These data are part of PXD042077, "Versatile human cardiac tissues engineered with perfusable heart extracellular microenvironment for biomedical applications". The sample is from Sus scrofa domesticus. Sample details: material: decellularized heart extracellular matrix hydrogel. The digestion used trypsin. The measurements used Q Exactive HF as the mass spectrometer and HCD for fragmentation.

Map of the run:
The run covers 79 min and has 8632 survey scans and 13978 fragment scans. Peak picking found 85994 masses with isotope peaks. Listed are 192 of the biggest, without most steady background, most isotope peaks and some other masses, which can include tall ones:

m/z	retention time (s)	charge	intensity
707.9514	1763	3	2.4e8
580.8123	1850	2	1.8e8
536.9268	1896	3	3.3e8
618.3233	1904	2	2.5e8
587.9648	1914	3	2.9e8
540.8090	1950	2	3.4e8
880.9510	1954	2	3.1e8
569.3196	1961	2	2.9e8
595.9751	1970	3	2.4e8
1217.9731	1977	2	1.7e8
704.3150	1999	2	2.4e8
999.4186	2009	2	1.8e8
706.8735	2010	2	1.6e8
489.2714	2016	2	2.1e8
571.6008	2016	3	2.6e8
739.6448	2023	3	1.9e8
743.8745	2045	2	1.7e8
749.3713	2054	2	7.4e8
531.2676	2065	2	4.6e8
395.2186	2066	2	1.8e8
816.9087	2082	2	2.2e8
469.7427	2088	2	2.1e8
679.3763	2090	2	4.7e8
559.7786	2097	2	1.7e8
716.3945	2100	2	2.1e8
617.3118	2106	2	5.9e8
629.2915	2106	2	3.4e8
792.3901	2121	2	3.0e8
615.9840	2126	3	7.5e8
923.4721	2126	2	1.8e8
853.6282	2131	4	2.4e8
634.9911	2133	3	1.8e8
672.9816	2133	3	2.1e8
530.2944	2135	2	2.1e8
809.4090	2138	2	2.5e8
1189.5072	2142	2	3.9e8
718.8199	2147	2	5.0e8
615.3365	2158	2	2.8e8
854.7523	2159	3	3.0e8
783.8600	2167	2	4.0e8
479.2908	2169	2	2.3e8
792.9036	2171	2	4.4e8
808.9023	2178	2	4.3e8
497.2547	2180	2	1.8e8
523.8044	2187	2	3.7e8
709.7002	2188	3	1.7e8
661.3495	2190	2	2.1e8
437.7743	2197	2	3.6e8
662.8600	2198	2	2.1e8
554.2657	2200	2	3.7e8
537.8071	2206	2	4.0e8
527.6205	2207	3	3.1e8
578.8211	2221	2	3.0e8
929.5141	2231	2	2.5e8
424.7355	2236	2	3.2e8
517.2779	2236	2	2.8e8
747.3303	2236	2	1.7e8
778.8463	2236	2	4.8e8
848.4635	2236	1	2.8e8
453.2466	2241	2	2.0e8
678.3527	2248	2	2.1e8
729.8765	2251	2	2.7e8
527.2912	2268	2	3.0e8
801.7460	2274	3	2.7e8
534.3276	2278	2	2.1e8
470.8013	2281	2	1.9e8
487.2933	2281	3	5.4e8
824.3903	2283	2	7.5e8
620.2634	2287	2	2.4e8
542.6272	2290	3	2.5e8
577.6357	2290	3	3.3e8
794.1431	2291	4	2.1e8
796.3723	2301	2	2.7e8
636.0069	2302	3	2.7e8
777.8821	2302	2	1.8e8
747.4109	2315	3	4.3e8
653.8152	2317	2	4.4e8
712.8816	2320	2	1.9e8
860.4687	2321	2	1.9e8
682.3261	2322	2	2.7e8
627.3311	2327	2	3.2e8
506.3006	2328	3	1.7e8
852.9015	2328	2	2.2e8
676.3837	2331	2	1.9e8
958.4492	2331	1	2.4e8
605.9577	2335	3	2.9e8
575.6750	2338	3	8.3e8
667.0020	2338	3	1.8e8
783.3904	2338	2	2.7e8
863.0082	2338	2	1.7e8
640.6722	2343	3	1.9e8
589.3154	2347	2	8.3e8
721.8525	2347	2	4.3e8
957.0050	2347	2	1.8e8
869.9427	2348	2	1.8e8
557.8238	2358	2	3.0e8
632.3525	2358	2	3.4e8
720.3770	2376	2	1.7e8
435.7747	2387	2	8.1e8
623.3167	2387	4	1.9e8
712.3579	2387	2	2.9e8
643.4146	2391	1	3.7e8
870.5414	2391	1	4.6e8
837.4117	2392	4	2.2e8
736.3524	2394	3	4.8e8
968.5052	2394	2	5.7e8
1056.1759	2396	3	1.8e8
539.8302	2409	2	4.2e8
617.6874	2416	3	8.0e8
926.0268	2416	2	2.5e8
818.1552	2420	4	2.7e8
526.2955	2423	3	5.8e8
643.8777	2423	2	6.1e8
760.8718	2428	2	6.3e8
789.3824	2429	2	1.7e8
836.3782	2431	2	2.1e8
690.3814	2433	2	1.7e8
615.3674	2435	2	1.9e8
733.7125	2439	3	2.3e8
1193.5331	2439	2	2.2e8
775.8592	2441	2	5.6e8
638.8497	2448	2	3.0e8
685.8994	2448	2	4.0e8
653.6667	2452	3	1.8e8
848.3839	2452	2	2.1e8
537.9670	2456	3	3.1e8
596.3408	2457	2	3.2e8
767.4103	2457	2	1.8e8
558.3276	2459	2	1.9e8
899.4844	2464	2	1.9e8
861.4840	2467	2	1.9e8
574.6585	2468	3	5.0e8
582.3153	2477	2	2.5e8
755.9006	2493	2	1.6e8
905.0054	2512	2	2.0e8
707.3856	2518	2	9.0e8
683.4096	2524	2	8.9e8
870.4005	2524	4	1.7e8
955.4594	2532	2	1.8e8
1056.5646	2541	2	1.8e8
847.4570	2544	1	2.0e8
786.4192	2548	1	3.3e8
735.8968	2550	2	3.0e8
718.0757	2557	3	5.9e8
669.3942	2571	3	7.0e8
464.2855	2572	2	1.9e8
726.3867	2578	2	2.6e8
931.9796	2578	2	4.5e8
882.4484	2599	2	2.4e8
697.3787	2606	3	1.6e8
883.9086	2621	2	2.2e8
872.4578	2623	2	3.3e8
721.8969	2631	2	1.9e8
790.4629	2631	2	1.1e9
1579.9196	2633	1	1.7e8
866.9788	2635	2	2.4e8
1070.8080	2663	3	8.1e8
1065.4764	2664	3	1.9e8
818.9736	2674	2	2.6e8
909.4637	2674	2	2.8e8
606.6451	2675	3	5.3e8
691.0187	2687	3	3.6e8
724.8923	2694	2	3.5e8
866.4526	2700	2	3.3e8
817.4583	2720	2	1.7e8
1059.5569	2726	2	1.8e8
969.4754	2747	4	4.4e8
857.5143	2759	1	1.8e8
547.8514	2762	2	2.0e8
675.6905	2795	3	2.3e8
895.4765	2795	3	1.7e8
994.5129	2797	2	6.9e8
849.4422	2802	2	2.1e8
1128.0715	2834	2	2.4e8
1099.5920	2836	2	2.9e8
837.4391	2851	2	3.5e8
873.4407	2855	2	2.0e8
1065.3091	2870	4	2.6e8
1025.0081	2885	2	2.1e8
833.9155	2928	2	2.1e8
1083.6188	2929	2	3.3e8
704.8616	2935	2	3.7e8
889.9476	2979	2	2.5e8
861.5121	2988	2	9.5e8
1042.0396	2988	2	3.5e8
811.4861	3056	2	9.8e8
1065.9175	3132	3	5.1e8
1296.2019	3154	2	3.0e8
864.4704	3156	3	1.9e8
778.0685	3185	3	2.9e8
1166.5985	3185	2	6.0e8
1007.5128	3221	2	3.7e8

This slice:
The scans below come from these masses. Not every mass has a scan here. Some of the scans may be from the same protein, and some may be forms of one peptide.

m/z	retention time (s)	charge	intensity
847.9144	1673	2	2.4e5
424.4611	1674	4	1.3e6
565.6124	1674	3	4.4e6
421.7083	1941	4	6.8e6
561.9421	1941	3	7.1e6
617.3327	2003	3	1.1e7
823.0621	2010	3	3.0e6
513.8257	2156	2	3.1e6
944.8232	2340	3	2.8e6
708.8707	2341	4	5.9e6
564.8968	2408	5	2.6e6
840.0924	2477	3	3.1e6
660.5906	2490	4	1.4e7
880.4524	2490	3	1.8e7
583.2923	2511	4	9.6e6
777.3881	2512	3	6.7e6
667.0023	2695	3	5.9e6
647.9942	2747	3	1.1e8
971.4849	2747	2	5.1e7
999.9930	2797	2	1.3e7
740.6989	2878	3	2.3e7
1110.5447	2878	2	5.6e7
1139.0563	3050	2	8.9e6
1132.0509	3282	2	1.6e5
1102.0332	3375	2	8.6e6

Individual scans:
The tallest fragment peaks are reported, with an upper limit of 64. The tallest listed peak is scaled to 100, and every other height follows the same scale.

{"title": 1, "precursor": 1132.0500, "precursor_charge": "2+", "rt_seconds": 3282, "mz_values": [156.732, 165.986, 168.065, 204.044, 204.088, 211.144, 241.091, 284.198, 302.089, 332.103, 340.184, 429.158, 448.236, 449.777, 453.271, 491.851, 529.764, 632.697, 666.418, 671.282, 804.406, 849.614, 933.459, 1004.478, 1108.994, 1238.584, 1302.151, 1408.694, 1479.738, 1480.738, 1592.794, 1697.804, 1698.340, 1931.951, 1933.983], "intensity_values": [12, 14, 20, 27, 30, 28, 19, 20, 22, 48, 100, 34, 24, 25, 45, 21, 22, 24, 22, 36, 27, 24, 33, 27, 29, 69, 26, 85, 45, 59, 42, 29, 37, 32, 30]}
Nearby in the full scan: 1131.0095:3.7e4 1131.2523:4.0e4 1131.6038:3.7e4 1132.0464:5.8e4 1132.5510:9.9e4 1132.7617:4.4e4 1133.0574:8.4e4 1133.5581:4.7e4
Top hit: (carb)-C(cam)QPLELAGLSFAELQDLC(cam)R
Confidence in the match: very likely, 90%
Runners-up: none
From: Troponin I, cardiac muscle (TNNI3, A0A8D1N9E9)
Ions assigned:
448.236 → y3
804.406 → y6
933.459 → y7
1004.478 → y8
1238.584 → y10
1408.694 → y12
1479.738 → y13
1592.794 → y14
204.044 → b1
332.103 → b2
429.158 → b3
671.282 → b5
211.144 → PL internal
453.271 → PLEL internal
1480.738 → y13 isotope

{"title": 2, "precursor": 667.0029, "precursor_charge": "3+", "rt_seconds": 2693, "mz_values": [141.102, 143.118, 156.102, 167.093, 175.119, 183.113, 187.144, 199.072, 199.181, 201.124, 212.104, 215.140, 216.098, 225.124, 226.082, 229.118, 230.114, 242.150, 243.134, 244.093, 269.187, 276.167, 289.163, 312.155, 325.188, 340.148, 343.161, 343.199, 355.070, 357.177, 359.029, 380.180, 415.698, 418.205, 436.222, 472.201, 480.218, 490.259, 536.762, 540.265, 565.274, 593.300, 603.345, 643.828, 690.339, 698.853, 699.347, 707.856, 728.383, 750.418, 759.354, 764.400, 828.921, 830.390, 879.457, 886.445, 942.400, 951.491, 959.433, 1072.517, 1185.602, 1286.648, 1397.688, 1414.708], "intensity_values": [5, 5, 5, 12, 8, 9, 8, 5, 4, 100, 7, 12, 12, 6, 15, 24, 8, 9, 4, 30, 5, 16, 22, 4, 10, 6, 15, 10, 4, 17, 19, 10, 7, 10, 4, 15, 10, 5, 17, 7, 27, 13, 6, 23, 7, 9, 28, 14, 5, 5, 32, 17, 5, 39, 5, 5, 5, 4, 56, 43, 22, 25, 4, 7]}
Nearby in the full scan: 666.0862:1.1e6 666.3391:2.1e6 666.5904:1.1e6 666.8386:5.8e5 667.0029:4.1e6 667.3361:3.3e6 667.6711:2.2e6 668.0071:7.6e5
Top hit: DLNELQTLIEAH(cam)FENR
Confidence in the match: very likely, 90%
Runners-up: none
From: Troponin T, cardiac muscle (Tnnt2, H8WGD3)
Ions assigned:
175.119 → y1
289.163 → y2
418.205 → y3
565.274 → y4
759.354 → y5
380.180 → y5^2
830.390 → y6
415.698 → y6^2
959.433 → y7
480.218 → y7^2
1072.517 → y8
536.762 → y8^2
1185.602 → y9
593.300 → y9^2
1286.648 → y10
643.828 → y10^2
1414.708 → y11
707.856 → y11^2
764.400 → y12^2
828.921 → y13^2
229.118 → b2
343.161 → b3
472.201 → b4
942.400 → y7-17
1397.688 → y11-17
698.853 → y11-18^2
699.347 → y11-17^2
201.124 → a2
187.144 → TL-28 internal
212.104 → QT-18 internal
215.140 → TL internal
216.098 → NE-28 internal
225.124 → EL-18 internal
226.082 → NE-18 internal
230.114 → QT internal
242.150 → LQ internal
243.134 → EL internal
244.093 → NE internal
325.188 → LQT-18 internal
343.199 → LQT internal
357.177 → LNE internal

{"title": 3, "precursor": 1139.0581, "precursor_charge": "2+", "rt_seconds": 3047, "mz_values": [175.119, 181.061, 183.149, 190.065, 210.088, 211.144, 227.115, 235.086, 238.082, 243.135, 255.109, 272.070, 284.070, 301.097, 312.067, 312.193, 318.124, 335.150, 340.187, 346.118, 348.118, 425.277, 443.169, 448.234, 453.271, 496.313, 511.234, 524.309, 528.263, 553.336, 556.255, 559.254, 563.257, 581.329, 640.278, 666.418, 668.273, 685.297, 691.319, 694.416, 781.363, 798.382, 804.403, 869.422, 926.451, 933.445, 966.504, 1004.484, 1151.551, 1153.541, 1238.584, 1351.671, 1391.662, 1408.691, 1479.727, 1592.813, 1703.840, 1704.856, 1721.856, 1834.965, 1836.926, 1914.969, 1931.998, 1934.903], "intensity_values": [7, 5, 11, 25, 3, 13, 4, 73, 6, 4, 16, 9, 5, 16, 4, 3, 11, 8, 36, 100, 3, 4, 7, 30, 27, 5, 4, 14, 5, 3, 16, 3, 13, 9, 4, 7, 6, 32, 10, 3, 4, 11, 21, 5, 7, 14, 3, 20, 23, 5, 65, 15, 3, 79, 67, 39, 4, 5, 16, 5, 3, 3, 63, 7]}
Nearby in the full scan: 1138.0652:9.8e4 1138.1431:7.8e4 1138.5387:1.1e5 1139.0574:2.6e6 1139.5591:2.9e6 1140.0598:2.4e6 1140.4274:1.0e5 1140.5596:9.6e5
Against scan 1, this peptide measures about 14.02 Da heavier. Shared peaks include scan 1's y3, y6, y7, y8, y10, y12, y13 and y14. Moved by the same mass: scan 1's b2 to 346.118, b3 to 443.169, b5 to 685.297.
Top hit: (cam)-C(cam)QPLELAGLSFAELQDLC(cam)R
Confidence in the match: likely, 70%
Runners-up: something else (long shot, 30%)
From: Troponin I, cardiac muscle (TNNI3, A0A8D1N9E9), if the peptide is right
Ions assigned:
175.119 → y1
335.150 → y2
448.234 → y3
563.257 → y4
691.319 → y5
804.403 → y6
933.445 → y7
1004.484 → y8
1151.551 → y9
1238.584 → y10
1351.671 → y11
1408.691 → y12
1479.727 → y13
1592.813 → y14
1721.856 → y15
1931.998 → y17
966.504 → y17^2
346.118 → b2
443.169 → b3
556.255 → b4
685.297 → b5
798.382 → b6
869.422 → b7
1391.662 → y12-17
1703.840 → y15-18
1914.969 → y17-17
668.273 → b5-17
781.363 → b6-17
190.065 → a1
318.124 → a2
528.263 → a4
183.149 → PL-28 internal
211.144 → PL internal
243.135 → LE internal
340.187 → PLE internal
453.271 → PLEL internal
524.309 → PLELA internal
581.329 → PLELAG internal
1704.856 → y15-18 isotope

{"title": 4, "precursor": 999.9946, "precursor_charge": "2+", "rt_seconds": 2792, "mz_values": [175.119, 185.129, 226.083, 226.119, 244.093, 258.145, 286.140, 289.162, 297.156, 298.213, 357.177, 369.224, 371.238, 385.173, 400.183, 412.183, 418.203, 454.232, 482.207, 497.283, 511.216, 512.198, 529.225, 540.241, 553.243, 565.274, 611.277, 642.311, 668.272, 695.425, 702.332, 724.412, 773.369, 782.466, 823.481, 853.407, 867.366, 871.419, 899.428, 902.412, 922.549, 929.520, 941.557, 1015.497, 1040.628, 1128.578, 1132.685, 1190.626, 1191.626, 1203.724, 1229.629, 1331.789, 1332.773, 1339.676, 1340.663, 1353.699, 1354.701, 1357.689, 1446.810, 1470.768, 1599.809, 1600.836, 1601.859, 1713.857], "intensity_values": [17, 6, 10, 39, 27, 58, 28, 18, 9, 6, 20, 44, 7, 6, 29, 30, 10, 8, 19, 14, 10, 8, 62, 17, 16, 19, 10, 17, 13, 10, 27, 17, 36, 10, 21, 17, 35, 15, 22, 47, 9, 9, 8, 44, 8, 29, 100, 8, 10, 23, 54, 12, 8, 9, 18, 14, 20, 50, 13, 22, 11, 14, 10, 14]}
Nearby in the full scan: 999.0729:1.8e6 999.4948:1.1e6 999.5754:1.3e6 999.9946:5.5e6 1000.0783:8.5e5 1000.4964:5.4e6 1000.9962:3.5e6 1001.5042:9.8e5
Top hit: (cam)-DLNELQTLIEAHFENR
Confidence in the match: long shot, 35%
Runners-up: something else (likely, 65%)
From: Troponin T, cardiac muscle (Tnnt2, H8WGD3), if the peptide is right
Ions assigned:
175.119 → y1
289.162 → y2
418.203 → y3
565.274 → y4
702.332 → y5
773.369 → y6
902.412 → y7
1015.497 → y8
1128.578 → y9
1229.629 → y10
1357.689 → y11
1470.768 → y12
1599.809 → y13
1713.857 → y14
286.140 → b2
400.183 → b3
529.225 → b4
642.311 → b5
871.419 → b7
1339.676 → y11-18
1340.663 → y11-17
511.216 → b4-18
512.198 → b4-17
853.407 → b7-18
258.145 → a2
226.083 → NE-18 internal
244.093 → NE internal
357.177 → LNE internal

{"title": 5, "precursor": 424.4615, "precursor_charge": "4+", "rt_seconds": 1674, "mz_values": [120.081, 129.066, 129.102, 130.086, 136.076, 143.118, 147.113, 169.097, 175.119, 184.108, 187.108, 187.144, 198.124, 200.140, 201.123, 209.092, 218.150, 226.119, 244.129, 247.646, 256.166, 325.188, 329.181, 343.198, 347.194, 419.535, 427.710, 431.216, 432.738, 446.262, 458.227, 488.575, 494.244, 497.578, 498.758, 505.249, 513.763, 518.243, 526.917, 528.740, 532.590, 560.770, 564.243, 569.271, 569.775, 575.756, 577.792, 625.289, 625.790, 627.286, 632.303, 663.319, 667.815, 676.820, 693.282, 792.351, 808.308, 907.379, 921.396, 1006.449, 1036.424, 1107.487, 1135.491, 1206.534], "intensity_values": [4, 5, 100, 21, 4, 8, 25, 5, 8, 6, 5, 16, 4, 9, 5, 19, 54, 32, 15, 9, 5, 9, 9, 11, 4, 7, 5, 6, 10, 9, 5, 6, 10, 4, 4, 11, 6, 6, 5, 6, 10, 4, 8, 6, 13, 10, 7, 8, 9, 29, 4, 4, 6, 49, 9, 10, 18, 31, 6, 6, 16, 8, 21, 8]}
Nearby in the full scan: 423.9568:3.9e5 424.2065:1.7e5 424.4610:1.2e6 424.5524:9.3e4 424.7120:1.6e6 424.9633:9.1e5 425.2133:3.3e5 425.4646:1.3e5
Top hit: VDKVDEERYDVEAK
Confidence in the match: near certain, 99%
Runners-up: none
From: Troponin I, cardiac muscle (TNNI3, A0A8D1N9E9)
Ions assigned:
147.113 → y1
218.150 → y2
347.194 → y3
446.262 → y4
505.249 → y8^2
569.775 → y9^2
627.286 → y10^2
676.820 → y11^2
494.244 → y12^3
532.590 → y13^3
343.198 → b3
625.289 → b10^2
129.102 → y1-18
130.086 → y1-17
200.140 → y2-18
201.123 → y2-17
329.181 → y3-18
560.770 → y9-18^2
667.815 → y11-18^2
325.188 → b3-18
187.108 → a2
458.227 → DKVD internal
564.243 → ERYD internal
136.076 → imm Y
625.790 → b10^2 isotope

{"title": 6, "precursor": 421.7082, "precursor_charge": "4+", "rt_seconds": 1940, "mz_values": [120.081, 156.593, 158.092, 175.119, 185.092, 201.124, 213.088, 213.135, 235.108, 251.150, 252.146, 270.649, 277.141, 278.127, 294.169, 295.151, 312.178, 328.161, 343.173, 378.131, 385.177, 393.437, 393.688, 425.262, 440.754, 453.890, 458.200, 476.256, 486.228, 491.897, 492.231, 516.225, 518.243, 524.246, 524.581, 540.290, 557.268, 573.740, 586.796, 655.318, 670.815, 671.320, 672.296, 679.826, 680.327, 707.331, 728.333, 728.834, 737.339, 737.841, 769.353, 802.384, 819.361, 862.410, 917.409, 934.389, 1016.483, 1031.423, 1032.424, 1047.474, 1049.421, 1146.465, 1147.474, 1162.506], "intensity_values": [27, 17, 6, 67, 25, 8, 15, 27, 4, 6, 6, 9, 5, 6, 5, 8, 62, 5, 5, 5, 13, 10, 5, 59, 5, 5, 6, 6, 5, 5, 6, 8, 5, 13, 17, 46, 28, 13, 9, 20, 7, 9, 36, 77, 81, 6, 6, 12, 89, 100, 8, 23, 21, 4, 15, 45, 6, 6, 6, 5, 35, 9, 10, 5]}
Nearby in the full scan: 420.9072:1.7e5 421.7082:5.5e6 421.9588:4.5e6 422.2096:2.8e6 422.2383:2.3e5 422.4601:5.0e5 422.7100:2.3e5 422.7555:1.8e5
Top hit: IPDGERVDFDDIHR
Confidence in the match: near certain, 99%
Runners-up: none
From: Troponin T, cardiac muscle (Tnnt2, H8WGD3)
Ions assigned:
175.119 → y1
312.178 → y2
156.593 → y2^2
425.262 → y3
213.135 → y3^2
540.290 → y4
270.649 → y4^2
655.318 → y5
328.161 → y5^2
802.384 → y6
917.409 → y7
1016.483 → y8
586.796 → y9^2
679.826 → y11^2
737.339 → y12^2
491.897 → y12^3
524.246 → y13^3
393.437 → y13^4
158.092 → y1-17
294.169 → y2-18
295.151 → y2-17
670.815 → y11-18^2
671.320 → y11-17^2
728.333 → y12-18^2
728.834 → y12-17^2
185.092 → PD-28 internal
213.088 → PD internal
251.150 → IH internal
343.173 → GER internal
378.131 → DFD internal
458.200 → DGER internal
120.081 → imm F
393.688 → y13^4 isotope
492.231 → y12^3 isotope
524.581 → y13^3 isotope
680.327 → y11^2 isotope
737.841 → y12^2 isotope

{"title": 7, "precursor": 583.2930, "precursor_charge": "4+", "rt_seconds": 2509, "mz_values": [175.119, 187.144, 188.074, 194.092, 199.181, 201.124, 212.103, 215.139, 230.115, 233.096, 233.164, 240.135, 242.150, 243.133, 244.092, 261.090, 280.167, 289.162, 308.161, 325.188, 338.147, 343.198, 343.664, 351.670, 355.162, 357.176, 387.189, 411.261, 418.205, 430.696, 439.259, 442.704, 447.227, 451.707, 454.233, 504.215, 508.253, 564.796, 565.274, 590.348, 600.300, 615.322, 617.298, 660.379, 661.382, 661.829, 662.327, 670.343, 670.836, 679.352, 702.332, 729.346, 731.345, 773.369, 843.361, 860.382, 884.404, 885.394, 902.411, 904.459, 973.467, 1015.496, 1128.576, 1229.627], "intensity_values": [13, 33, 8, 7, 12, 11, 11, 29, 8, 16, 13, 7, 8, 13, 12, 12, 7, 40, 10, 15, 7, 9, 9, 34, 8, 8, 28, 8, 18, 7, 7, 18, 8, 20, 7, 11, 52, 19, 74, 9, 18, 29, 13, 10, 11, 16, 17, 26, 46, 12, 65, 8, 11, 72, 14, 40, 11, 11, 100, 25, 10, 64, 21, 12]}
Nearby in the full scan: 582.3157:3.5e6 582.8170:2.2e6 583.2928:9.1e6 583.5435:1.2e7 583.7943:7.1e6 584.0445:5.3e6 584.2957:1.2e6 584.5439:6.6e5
Against scan 2, this peptide measures about 331.16 Da heavier. Recurring here: scan 2's y1, y2, y3 and y4.
Top hit: MEKDLNELQTLIEAHFENR
Confidence in the match: near certain, 99%
Runners-up: none
From: Troponin T, cardiac muscle (Tnnt2, H8WGD3)
Ions assigned:
175.119 → y1
289.162 → y2
418.205 → y3
565.274 → y4
702.332 → y5
351.670 → y5^2
773.369 → y6
387.189 → y6^2
902.411 → y7
451.707 → y7^2
1015.496 → y8
508.253 → y8^2
1128.576 → y9
564.796 → y9^2
1229.627 → y10
615.322 → y10^2
679.352 → y11^2
261.090 → b2
504.215 → b4
617.298 → b5
731.345 → b6
860.382 → b7
430.696 → b7^2
973.467 → b8
884.404 → y7-18
885.394 → y7-17
442.704 → y7-18^2
670.343 → y11-18^2
670.836 → y11-17^2
843.361 → b7-17
233.096 → a2
187.144 → TL-28 internal
212.103 → QT-18 internal
215.139 → TL internal
230.115 → QT internal
242.150 → LQ internal
243.133 → EL internal
244.092 → NE internal
325.188 → LQT-18 internal
338.147 → EAH internal
343.198 → LQT internal
357.176 → LNE internal

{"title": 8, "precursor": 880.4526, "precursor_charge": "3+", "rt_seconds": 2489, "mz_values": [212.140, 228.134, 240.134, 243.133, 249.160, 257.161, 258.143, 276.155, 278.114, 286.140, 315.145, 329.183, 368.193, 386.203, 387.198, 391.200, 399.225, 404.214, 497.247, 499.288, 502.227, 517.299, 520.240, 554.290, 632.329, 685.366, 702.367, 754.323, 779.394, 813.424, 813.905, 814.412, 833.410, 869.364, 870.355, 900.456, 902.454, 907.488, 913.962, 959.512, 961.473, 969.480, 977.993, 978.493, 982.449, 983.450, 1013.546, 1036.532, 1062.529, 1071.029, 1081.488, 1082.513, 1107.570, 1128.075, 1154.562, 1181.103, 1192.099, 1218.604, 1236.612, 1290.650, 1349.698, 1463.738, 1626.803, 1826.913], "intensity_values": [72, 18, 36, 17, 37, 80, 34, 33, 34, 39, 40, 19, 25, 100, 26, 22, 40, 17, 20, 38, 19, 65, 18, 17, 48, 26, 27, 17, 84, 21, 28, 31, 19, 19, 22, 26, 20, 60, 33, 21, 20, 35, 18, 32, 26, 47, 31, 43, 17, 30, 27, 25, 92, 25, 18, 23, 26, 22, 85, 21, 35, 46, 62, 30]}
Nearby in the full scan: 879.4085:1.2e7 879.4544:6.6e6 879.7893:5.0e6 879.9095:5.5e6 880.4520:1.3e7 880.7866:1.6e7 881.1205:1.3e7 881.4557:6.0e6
Top hit: (cam)-AKELWQSIYNLEAEKFDLQEK
Confidence in the match: toss-up, 55%
Runners-up: AK(cam)ELWQSIYNLEAEKFDLQEK (long shot, 10%); something else (long shot, 35%)
From: Troponin T, cardiac muscle (Tnnt2, H8WGD3), if the peptide is right
Ions assigned under the best match:
276.155 → y2
404.214 → y3
517.299 → y4
632.329 → y5
779.394 → y6
907.488 → y7
1036.532 → y8
1107.570 → y9
554.290 → y9^2
1236.612 → y10
1349.698 → y11
1463.738 → y12
1626.803 → y13
813.905 → y13^2
1826.913 → y15
913.962 → y15^2
977.993 → y16^2
1071.029 → y17^2
1192.099 → y19^2
257.161 → b2
386.203 → b3
499.288 → b4
685.366 → b5
813.424 → b6
900.456 → b7
1013.546 → b8
1290.650 → b10
702.367 → b11^2
258.143 → y2-18
1218.604 → y10-18
969.480 → y16-17^2
240.134 → b2-17
368.193 → b3-18
228.134 → NL internal
243.133 → EL internal
278.114 → YN internal
315.145 → WQ internal
329.183 → QSI internal
391.200 → IYN internal
520.240 → YNLE internal
814.412 → y13^2 isotope
978.493 → y16^2 isotope

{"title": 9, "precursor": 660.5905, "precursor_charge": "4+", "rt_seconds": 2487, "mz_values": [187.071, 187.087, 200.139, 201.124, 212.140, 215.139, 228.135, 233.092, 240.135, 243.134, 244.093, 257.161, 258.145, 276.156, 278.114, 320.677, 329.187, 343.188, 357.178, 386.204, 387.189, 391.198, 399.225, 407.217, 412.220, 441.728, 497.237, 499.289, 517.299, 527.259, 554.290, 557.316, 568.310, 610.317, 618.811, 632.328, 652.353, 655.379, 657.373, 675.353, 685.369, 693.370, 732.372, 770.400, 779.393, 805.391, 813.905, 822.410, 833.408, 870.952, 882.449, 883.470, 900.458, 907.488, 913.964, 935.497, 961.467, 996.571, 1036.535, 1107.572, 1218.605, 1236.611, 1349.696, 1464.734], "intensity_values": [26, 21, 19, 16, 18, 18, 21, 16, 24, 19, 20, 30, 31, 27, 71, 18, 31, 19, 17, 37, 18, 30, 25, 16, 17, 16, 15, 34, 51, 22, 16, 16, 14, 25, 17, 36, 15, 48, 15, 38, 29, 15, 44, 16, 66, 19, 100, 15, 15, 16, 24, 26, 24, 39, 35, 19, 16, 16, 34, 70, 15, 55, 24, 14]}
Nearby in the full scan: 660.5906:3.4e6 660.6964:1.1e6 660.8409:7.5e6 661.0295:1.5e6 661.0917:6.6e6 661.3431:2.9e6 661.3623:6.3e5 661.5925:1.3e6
Top hit: (cam)-AKELWQSIYNLEAEKFDLQEK
Confidence in the match: toss-up, 55%
Runners-up: AK(cam)ELWQSIYNLEAEKFDLQEK (long shot, 10%); something else (long shot, 35%)
From: Troponin T, cardiac muscle (Tnnt2, H8WGD3), if the peptide is right
Ions assigned under the best match:
276.156 → y2
517.299 → y4
632.328 → y5
779.393 → y6
907.488 → y7
1036.535 → y8
1107.572 → y9
554.290 → y9^2
1236.611 → y10
618.811 → y10^2
1349.696 → y11
675.353 → y11^2
732.372 → y12^2
813.905 → y13^2
913.964 → y15^2
257.161 → b2
386.204 → b3
499.289 → b4
685.369 → b5
343.188 → b5^2
407.217 → b6^2
900.458 → b7
258.145 → y2-18
387.189 → y3-17
1218.605 → y10-18
805.391 → y13-17^2
240.135 → b2-17
882.449 → b7-18
441.728 → b7-18^2
693.370 → b11-18^2
657.373 → a5
200.139 → NL-28 internal
201.124 → SI internal
215.139 → EL-28 internal
228.135 → NL internal
243.134 → EL internal
278.114 → YN internal
357.178 → NLE internal
391.198 → IYN internal

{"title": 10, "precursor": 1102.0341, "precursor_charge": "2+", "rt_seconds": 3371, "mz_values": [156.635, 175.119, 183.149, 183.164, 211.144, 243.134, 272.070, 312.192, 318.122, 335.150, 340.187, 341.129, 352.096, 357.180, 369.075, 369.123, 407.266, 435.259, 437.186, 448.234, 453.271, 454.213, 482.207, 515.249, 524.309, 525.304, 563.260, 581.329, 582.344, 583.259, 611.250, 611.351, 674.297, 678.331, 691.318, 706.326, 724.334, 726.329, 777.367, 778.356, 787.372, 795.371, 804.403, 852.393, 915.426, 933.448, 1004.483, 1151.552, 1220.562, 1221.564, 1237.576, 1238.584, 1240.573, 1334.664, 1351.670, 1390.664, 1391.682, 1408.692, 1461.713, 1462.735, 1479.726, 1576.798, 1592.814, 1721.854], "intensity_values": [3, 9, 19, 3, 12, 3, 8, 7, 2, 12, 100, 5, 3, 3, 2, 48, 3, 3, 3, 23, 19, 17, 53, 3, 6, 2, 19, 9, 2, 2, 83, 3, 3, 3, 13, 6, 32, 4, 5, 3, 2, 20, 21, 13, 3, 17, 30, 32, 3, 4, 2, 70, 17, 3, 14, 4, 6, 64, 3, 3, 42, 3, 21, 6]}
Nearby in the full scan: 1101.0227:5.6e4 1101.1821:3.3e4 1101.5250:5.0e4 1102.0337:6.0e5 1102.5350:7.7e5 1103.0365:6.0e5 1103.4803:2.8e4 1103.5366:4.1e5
Relative to scan 1, this peptide measures about 60.03 Da lighter. Shared peaks include scan 1's y3, y6, y7, y8, y10, y12, y13 and y14. Moved by the same mass: that scan's b2 to 272.070, b3 to 369.123, b5 to 611.250.
Top hit: C(cam)Q(-nh3)PLELAGLSFAELQDLC(cam)R
Confidence in the match: likely, 75%
Runners-up: something else (long shot, 25%)
From: Troponin I, cardiac muscle (TNNI3, A0A8D1N9E9), if the peptide is right
Ions assigned:
175.119 → y1
335.150 → y2
448.234 → y3
563.260 → y4
691.318 → y5
804.403 → y6
933.448 → y7
1004.483 → y8
1151.552 → y9
1238.584 → y10
1351.670 → y11
1408.692 → y12
1479.726 → y13
1592.814 → y14
1721.854 → y15
272.070 → b2
369.123 → b3
482.207 → b4
611.250 → b5
724.334 → b6
795.371 → b7
852.393 → b8
318.122 → y2-17
674.297 → y5-17
787.372 → y6-17
1221.564 → y10-17
1461.713 → y13-18
352.096 → b3-17
706.326 → b6-18
777.367 → b7-18
341.129 → a3
454.213 → a4
583.259 → a5
183.149 → PL-28 internal
211.144 → PL internal
243.134 → LE internal
340.187 → PLE internal
357.180 → LQD internal
453.271 → PLEL internal
524.309 → PLELA internal
581.329 → PLELAG internal

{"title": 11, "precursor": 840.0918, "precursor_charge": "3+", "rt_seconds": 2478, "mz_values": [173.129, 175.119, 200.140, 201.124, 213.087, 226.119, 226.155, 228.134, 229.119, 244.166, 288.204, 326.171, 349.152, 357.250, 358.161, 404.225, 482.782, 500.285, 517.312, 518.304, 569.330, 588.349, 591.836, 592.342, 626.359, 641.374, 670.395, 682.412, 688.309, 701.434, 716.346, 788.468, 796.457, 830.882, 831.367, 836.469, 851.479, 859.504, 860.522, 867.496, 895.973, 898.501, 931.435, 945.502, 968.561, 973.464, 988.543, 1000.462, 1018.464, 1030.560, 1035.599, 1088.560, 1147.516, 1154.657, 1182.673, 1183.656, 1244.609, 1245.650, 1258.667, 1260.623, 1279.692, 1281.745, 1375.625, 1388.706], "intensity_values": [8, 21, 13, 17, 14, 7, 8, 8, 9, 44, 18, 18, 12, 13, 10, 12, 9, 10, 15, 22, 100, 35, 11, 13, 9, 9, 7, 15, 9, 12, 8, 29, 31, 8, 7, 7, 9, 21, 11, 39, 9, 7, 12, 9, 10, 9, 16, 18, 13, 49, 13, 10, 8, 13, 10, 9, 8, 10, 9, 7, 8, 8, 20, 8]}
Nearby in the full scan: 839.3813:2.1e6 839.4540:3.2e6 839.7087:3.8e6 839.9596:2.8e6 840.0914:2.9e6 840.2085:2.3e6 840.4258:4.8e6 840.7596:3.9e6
Top hit: VEKEETSGASIEDIYANIPDLPK
Confidence in the match: near certain, 99%
Runners-up: none
From: Palmdelphin (PALMD, Q2MJV9)
Ions assigned:
244.166 → y2
357.250 → y3
569.330 → y5
682.412 → y6
796.457 → y7
867.496 → y8
1030.560 → y9
1258.667 → y11
229.119 → b2
716.346 → b6
931.435 → b9
1018.464 → b10
1375.625 → b13
688.309 → b13^2
226.155 → y2-18
1000.462 → b10-18
201.124 → a2
200.140 → NI-28 internal
213.087 → PD internal
228.134 → NI internal
326.171 → IPD internal
349.152 → YAN internal
358.161 → IED internal
Likely co-fragmented peptide: LEQRVPQIAFVITGGKSVEDAQEASLALTQR, 4+, precursor 839.46. Ions: y1 175.119, y3 404.225, y4 517.312, y5 588.349, b5 626.359, y6 701.434, y7 788.468, b7 851.479, y8 859.504, y9 988.543, b9 1035.599

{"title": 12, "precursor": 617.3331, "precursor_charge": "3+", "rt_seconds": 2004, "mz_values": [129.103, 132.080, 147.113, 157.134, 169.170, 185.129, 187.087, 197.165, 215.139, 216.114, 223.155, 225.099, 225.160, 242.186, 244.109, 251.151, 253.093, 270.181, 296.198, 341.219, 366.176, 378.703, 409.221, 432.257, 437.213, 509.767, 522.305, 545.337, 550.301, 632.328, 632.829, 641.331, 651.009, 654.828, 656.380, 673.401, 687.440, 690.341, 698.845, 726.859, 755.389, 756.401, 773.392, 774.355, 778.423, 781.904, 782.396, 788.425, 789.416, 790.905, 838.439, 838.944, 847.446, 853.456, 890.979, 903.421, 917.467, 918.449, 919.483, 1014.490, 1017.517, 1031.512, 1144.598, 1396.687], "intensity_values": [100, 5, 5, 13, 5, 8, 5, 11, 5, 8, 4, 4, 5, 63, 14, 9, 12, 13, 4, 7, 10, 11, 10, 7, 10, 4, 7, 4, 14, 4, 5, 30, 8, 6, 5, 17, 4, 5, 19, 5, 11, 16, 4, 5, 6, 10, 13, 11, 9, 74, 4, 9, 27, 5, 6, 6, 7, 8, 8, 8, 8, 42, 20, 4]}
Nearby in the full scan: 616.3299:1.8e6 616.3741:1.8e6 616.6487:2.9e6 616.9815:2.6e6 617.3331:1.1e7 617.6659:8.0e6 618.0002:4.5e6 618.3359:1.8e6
Top hit: (cam)-VLAIDHLNEDQLREK
Confidence in the match: likely, 80%
Runners-up: something else (long shot, 20%)
From: Troponin T, cardiac muscle (Tnnt2, H8WGD3), if the peptide is right
Ions assigned:
147.113 → y1
432.257 → y3
545.337 → y4
673.401 → y5
788.425 → y6
917.467 → y7
1031.512 → y8
1144.598 → y9
641.331 → y10^2
1396.687 → y11
698.845 → y11^2
755.389 → y12^2
790.905 → y13^2
847.446 → y14^2
270.181 → b2
341.219 → b3
656.380 → y5-17
1014.490 → y8-17
632.328 → y10-18^2
781.904 → y13-18^2
782.396 → y13-17^2
838.439 → y14-18^2
129.103 → a1
242.186 → a2
157.134 → LA-28 internal
185.129 → LA internal
223.155 → HL-28 internal
225.099 → DH-28 internal
251.151 → HL internal
253.093 → DH internal
366.176 → IDH internal
437.213 → AIDH internal
632.829 → y10-18^2 isotope
838.944 → y14-18^2 isotope

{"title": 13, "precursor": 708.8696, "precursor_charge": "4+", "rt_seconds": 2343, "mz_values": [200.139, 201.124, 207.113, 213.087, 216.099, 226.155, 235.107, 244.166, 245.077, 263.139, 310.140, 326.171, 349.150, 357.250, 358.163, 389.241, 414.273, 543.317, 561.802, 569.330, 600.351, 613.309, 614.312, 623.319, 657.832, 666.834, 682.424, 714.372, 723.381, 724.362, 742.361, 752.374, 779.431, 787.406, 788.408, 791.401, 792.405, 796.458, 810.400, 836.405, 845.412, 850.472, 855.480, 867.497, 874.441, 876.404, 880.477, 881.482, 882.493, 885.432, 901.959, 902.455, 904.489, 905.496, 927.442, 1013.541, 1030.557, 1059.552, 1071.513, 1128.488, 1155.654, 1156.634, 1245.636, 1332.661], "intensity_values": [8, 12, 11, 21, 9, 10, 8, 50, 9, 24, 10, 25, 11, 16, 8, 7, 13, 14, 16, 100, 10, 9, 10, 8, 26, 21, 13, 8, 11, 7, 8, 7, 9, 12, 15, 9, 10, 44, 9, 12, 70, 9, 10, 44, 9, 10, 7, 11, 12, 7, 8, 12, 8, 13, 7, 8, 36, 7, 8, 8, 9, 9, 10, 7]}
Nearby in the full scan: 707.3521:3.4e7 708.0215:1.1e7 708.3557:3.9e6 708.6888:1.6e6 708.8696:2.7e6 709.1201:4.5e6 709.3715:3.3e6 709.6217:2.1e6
Against scan 11, the neutral mass is about 314.20 Da heavier. Recurring here: scan 11's y2, y3, y5, y6, y7 and y8. Moved by the same mass, divided by the ion's charge: that scan's b2 to 543.317 (b5 here), b6 to 1030.557 (b9 here), b9 to 1245.636 (b12 here), b10 to 1332.661 (b13 here), b13^2 to 845.412 (b16^2 here).
Top hit: SVKVEKEETSGASIEDIYANIPDLPK
Confidence in the match: near certain, 99%
Runners-up: none
From: Palmdelphin (PALMD, Q2MJV9)
Ions assigned:
244.166 → y2
357.250 → y3
569.330 → y5
682.424 → y6
796.458 → y7
867.497 → y8
414.273 → b4
543.317 → b5
1030.557 → b9
1245.636 → b12
623.319 → b12^2
1332.661 → b13
666.834 → b13^2
723.381 → b14^2
845.412 → b16^2
901.959 → b17^2
226.155 → y2-18
779.431 → y7-17
850.472 → y8-17
1013.541 → y9-17
614.312 → b12-18^2
657.832 → b13-18^2
714.372 → b14-18^2
836.405 → b16-18^2
201.124 → SI internal
207.113 → YA-28 internal
213.087 → PD internal
216.099 → SGA internal
235.107 → YA internal
245.077 → ED internal
326.171 → IPD internal
349.150 → YAN internal
358.163 → IED internal
902.455 → b17^2 isotope

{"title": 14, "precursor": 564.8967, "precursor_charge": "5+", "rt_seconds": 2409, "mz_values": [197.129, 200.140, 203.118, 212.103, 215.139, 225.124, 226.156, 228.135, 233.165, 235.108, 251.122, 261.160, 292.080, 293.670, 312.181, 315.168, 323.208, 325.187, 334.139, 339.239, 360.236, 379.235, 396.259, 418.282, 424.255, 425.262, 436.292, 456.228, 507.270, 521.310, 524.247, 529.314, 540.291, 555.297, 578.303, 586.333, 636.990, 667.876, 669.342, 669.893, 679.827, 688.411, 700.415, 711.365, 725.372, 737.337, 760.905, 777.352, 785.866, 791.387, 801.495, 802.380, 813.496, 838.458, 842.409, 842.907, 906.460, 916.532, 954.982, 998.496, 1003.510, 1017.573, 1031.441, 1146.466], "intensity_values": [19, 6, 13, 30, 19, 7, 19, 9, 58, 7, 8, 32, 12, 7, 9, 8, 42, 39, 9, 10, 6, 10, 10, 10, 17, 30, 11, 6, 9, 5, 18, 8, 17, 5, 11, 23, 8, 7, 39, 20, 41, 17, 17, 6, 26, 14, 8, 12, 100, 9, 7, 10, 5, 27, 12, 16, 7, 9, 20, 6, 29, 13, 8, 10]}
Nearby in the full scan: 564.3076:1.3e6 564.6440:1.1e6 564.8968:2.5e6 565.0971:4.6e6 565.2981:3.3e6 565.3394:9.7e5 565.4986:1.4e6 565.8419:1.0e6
Against scan 6, this peptide measures about 1136.64 Da heavier. Shared peaks include scan 6's y2, y3, y4, y6, y11^2, y12^2 and y13^3.
Top hit: LFMPNLVPPKIPDGERVDFDDIHR
Confidence in the match: near certain, 99%
Runners-up: none
From: Troponin T, cardiac muscle (Tnnt2, H8WGD3)
Ions assigned:
312.181 → y2
425.262 → y3
540.291 → y4
802.380 → y6
679.827 → y11^2
737.337 → y12^2
785.866 → y13^2
524.247 → y13^3
842.409 → y14^2
906.460 → y15^2
954.982 → y16^2
636.990 → y16^3
1003.510 → y17^2
669.342 → y17^3
261.160 → b2
777.352 → y13-17^2
233.165 → a2
197.129 → VP internal
200.140 → NL-28 internal
212.103 → PN internal
226.156 → PK internal
228.135 → NL internal
323.208 → PPK internal
325.187 → PNL internal
339.239 → PKI internal
424.255 → PNLV internal
436.292 → PPKI internal
456.228 → MPNL internal
521.310 → PNLVP internal
842.907 → y14^2 isotope

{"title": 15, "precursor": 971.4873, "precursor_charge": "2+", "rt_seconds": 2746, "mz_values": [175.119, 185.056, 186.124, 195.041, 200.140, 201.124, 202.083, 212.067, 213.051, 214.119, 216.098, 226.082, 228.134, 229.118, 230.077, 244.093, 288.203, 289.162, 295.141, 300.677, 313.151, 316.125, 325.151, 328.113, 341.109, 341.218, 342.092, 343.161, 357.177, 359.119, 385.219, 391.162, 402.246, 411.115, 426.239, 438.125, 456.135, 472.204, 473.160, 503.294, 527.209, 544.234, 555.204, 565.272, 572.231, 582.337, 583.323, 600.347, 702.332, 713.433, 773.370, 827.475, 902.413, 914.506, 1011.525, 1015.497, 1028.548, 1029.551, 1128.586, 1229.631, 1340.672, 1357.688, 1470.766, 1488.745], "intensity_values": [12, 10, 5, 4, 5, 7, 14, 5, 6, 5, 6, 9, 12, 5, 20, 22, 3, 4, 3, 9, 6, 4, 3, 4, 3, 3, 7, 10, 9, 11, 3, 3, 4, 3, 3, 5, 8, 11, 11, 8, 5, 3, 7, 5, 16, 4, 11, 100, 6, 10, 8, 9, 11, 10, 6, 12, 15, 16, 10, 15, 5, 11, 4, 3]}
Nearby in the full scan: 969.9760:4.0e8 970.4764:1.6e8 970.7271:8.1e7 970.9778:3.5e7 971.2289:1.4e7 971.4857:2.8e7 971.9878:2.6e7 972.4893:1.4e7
Against scan 2, the neutral mass is about 57.03 Da lighter. The peaks in common include that scan's b2, b3, b4, y1, y2 and y4. Moved by the same mass: scan 2's y5 to 702.332, y6 to 773.370, y7 to 902.413, y8 to 1015.497, y9 to 1128.586.
Top hit: DLNELQTLIEAHFENR
Confidence in the match: near certain, 99%
Runners-up: none
From: Troponin T, cardiac muscle (Tnnt2, H8WGD3)
Ions assigned:
175.119 → y1
289.162 → y2
565.272 → y4
702.332 → y5
773.370 → y6
902.413 → y7
1015.497 → y8
1128.586 → y9
1229.631 → y10
1357.688 → y11
1470.766 → y12
229.118 → b2
343.161 → b3
472.204 → b4
1340.672 → y11-17
325.151 → b3-18
201.124 → a2
357.177 → LNE internal
391.162 → FEN internal

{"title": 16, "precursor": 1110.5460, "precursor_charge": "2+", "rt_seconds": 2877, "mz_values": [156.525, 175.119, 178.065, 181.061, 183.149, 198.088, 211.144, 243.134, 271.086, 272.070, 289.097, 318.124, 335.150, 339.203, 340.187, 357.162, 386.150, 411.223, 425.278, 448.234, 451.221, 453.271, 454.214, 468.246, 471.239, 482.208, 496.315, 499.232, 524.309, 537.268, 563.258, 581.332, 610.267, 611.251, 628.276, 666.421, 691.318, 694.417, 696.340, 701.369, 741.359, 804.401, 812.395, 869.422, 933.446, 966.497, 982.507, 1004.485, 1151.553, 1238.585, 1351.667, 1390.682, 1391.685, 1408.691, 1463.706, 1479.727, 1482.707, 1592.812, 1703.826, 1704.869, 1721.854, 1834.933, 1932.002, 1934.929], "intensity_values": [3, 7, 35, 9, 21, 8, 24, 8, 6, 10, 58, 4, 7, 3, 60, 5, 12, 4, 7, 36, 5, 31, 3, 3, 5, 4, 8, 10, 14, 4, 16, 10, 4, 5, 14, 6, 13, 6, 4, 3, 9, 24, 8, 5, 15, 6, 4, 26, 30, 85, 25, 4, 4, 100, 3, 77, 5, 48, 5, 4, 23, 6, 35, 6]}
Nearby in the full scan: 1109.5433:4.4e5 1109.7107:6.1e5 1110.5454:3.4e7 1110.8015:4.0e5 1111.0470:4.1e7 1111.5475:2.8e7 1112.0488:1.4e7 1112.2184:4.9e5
Against scan 1, this peptide measures about 43.01 Da lighter. The peaks in common include that scan's y3, y6, y7, y8, y10, y12, y13 and y14. Shifted by that mass: that scan's b2 to 289.097, b3 to 386.150, b5 to 628.276.
Top hit: C(cam)QPLELAGLSFAELQDLC(cam)R
Confidence in the match: near certain, 99%
Runners-up: none
From: Troponin I, cardiac muscle (TNNI3, A0A8D1N9E9)
Ions assigned:
175.119 → y1
335.150 → y2
448.234 → y3
563.258 → y4
691.318 → y5
804.401 → y6
933.446 → y7
1004.485 → y8
1151.553 → y9
1238.585 → y10
1351.667 → y11
1408.691 → y12
1479.727 → y13
1592.812 → y14
1721.854 → y15
1834.933 → y16
1932.002 → y17
966.497 → y17^2
289.097 → b2
386.150 → b3
499.232 → b4
628.276 → b5
741.359 → b6
812.395 → b7
869.422 → b8
982.507 → b9
318.124 → y2-17
1390.682 → y12-18
696.340 → y12-17^2
271.086 → b2-18
272.070 → b2-17
482.208 → b4-17
610.267 → b5-18
611.251 → b5-17
471.239 → a4
183.149 → PL-28 internal
211.144 → PL internal
243.134 → LE internal
339.203 → QPL internal
340.187 → PLE internal
453.271 → PLEL internal
468.246 → QPLE internal
524.309 → PLELA internal
581.332 → PLELAG internal
1391.685 → y12-18 isotope

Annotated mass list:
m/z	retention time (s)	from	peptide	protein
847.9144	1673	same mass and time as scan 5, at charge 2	VDKVDEERYDVEAK	TNNI3
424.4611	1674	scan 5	VDKVDEERYDVEAK	TNNI3
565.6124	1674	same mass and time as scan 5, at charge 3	VDKVDEERYDVEAK	TNNI3
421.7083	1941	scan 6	IPDGERVDFDDIHR	Tnnt2
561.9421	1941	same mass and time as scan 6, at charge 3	IPDGERVDFDDIHR	Tnnt2
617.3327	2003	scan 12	(cam)-VLAIDHLNEDQLREK (uncertain)	Tnnt2, if the peptide is right
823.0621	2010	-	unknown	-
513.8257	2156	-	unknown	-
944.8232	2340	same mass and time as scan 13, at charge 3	SVKVEKEETSGASIEDIYANIPDLPK	PALMD
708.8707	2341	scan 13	SVKVEKEETSGASIEDIYANIPDLPK	PALMD
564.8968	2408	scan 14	LFMPNLVPPKIPDGERVDFDDIHR	Tnnt2
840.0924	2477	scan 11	VEKEETSGASIEDIYANIPDLPK	PALMD
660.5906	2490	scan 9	(cam)-AKELWQSIYNLEAEKFDLQEK (uncertain)	Tnnt2, if the peptide is right
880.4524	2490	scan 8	(cam)-AKELWQSIYNLEAEKFDLQEK (uncertain)	Tnnt2, if the peptide is right
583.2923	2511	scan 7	MEKDLNELQTLIEAHFENR	Tnnt2
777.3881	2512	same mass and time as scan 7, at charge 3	MEKDLNELQTLIEAHFENR	Tnnt2
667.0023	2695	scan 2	DLNELQTLIEAH(cam)FENR	Tnnt2
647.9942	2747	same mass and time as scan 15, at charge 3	DLNELQTLIEAHFENR	Tnnt2
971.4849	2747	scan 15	DLNELQTLIEAHFENR	Tnnt2
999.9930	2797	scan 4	(cam)-DLNELQTLIEAHFENR (only a guess)	Tnnt2, if the peptide is right
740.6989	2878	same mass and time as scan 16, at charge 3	C(cam)QPLELAGLSFAELQDLC(cam)R	TNNI3
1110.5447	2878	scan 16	C(cam)QPLELAGLSFAELQDLC(cam)R	TNNI3
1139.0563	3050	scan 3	(cam)-C(cam)QPLELAGLSFAELQDLC(cam)R (uncertain)	TNNI3, if the peptide is right
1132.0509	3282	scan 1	(carb)-C(cam)QPLELAGLSFAELQDLC(cam)R	TNNI3
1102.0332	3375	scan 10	C(cam)Q(-nh3)PLELAGLSFAELQDLC(cam)R (uncertain)	TNNI3, if the peptide is right

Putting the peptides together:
- Scans 1, 5 and 16: 2 peptides of Troponin I, cardiac muscle (TNNI3, A0A8D1N9E9). These scans cover residues 143-161 and 167-180 of its 273 residues. Scans 3 and 10 may belong here too.
- Scans 2, 6, 7, 14 and 15: 4 peptides of Troponin T, cardiac muscle (Tnnt2, H8WGD3). These scans cover residues 79-102 and 105-123 of its 297 residues. Scans 4, 8, 9 and 12 may belong here too.
- Scans 11 and 13: 2 peptides of Palmdelphin (PALMD, Q2MJV9). These scans cover residues 123-148 of its 551 residues.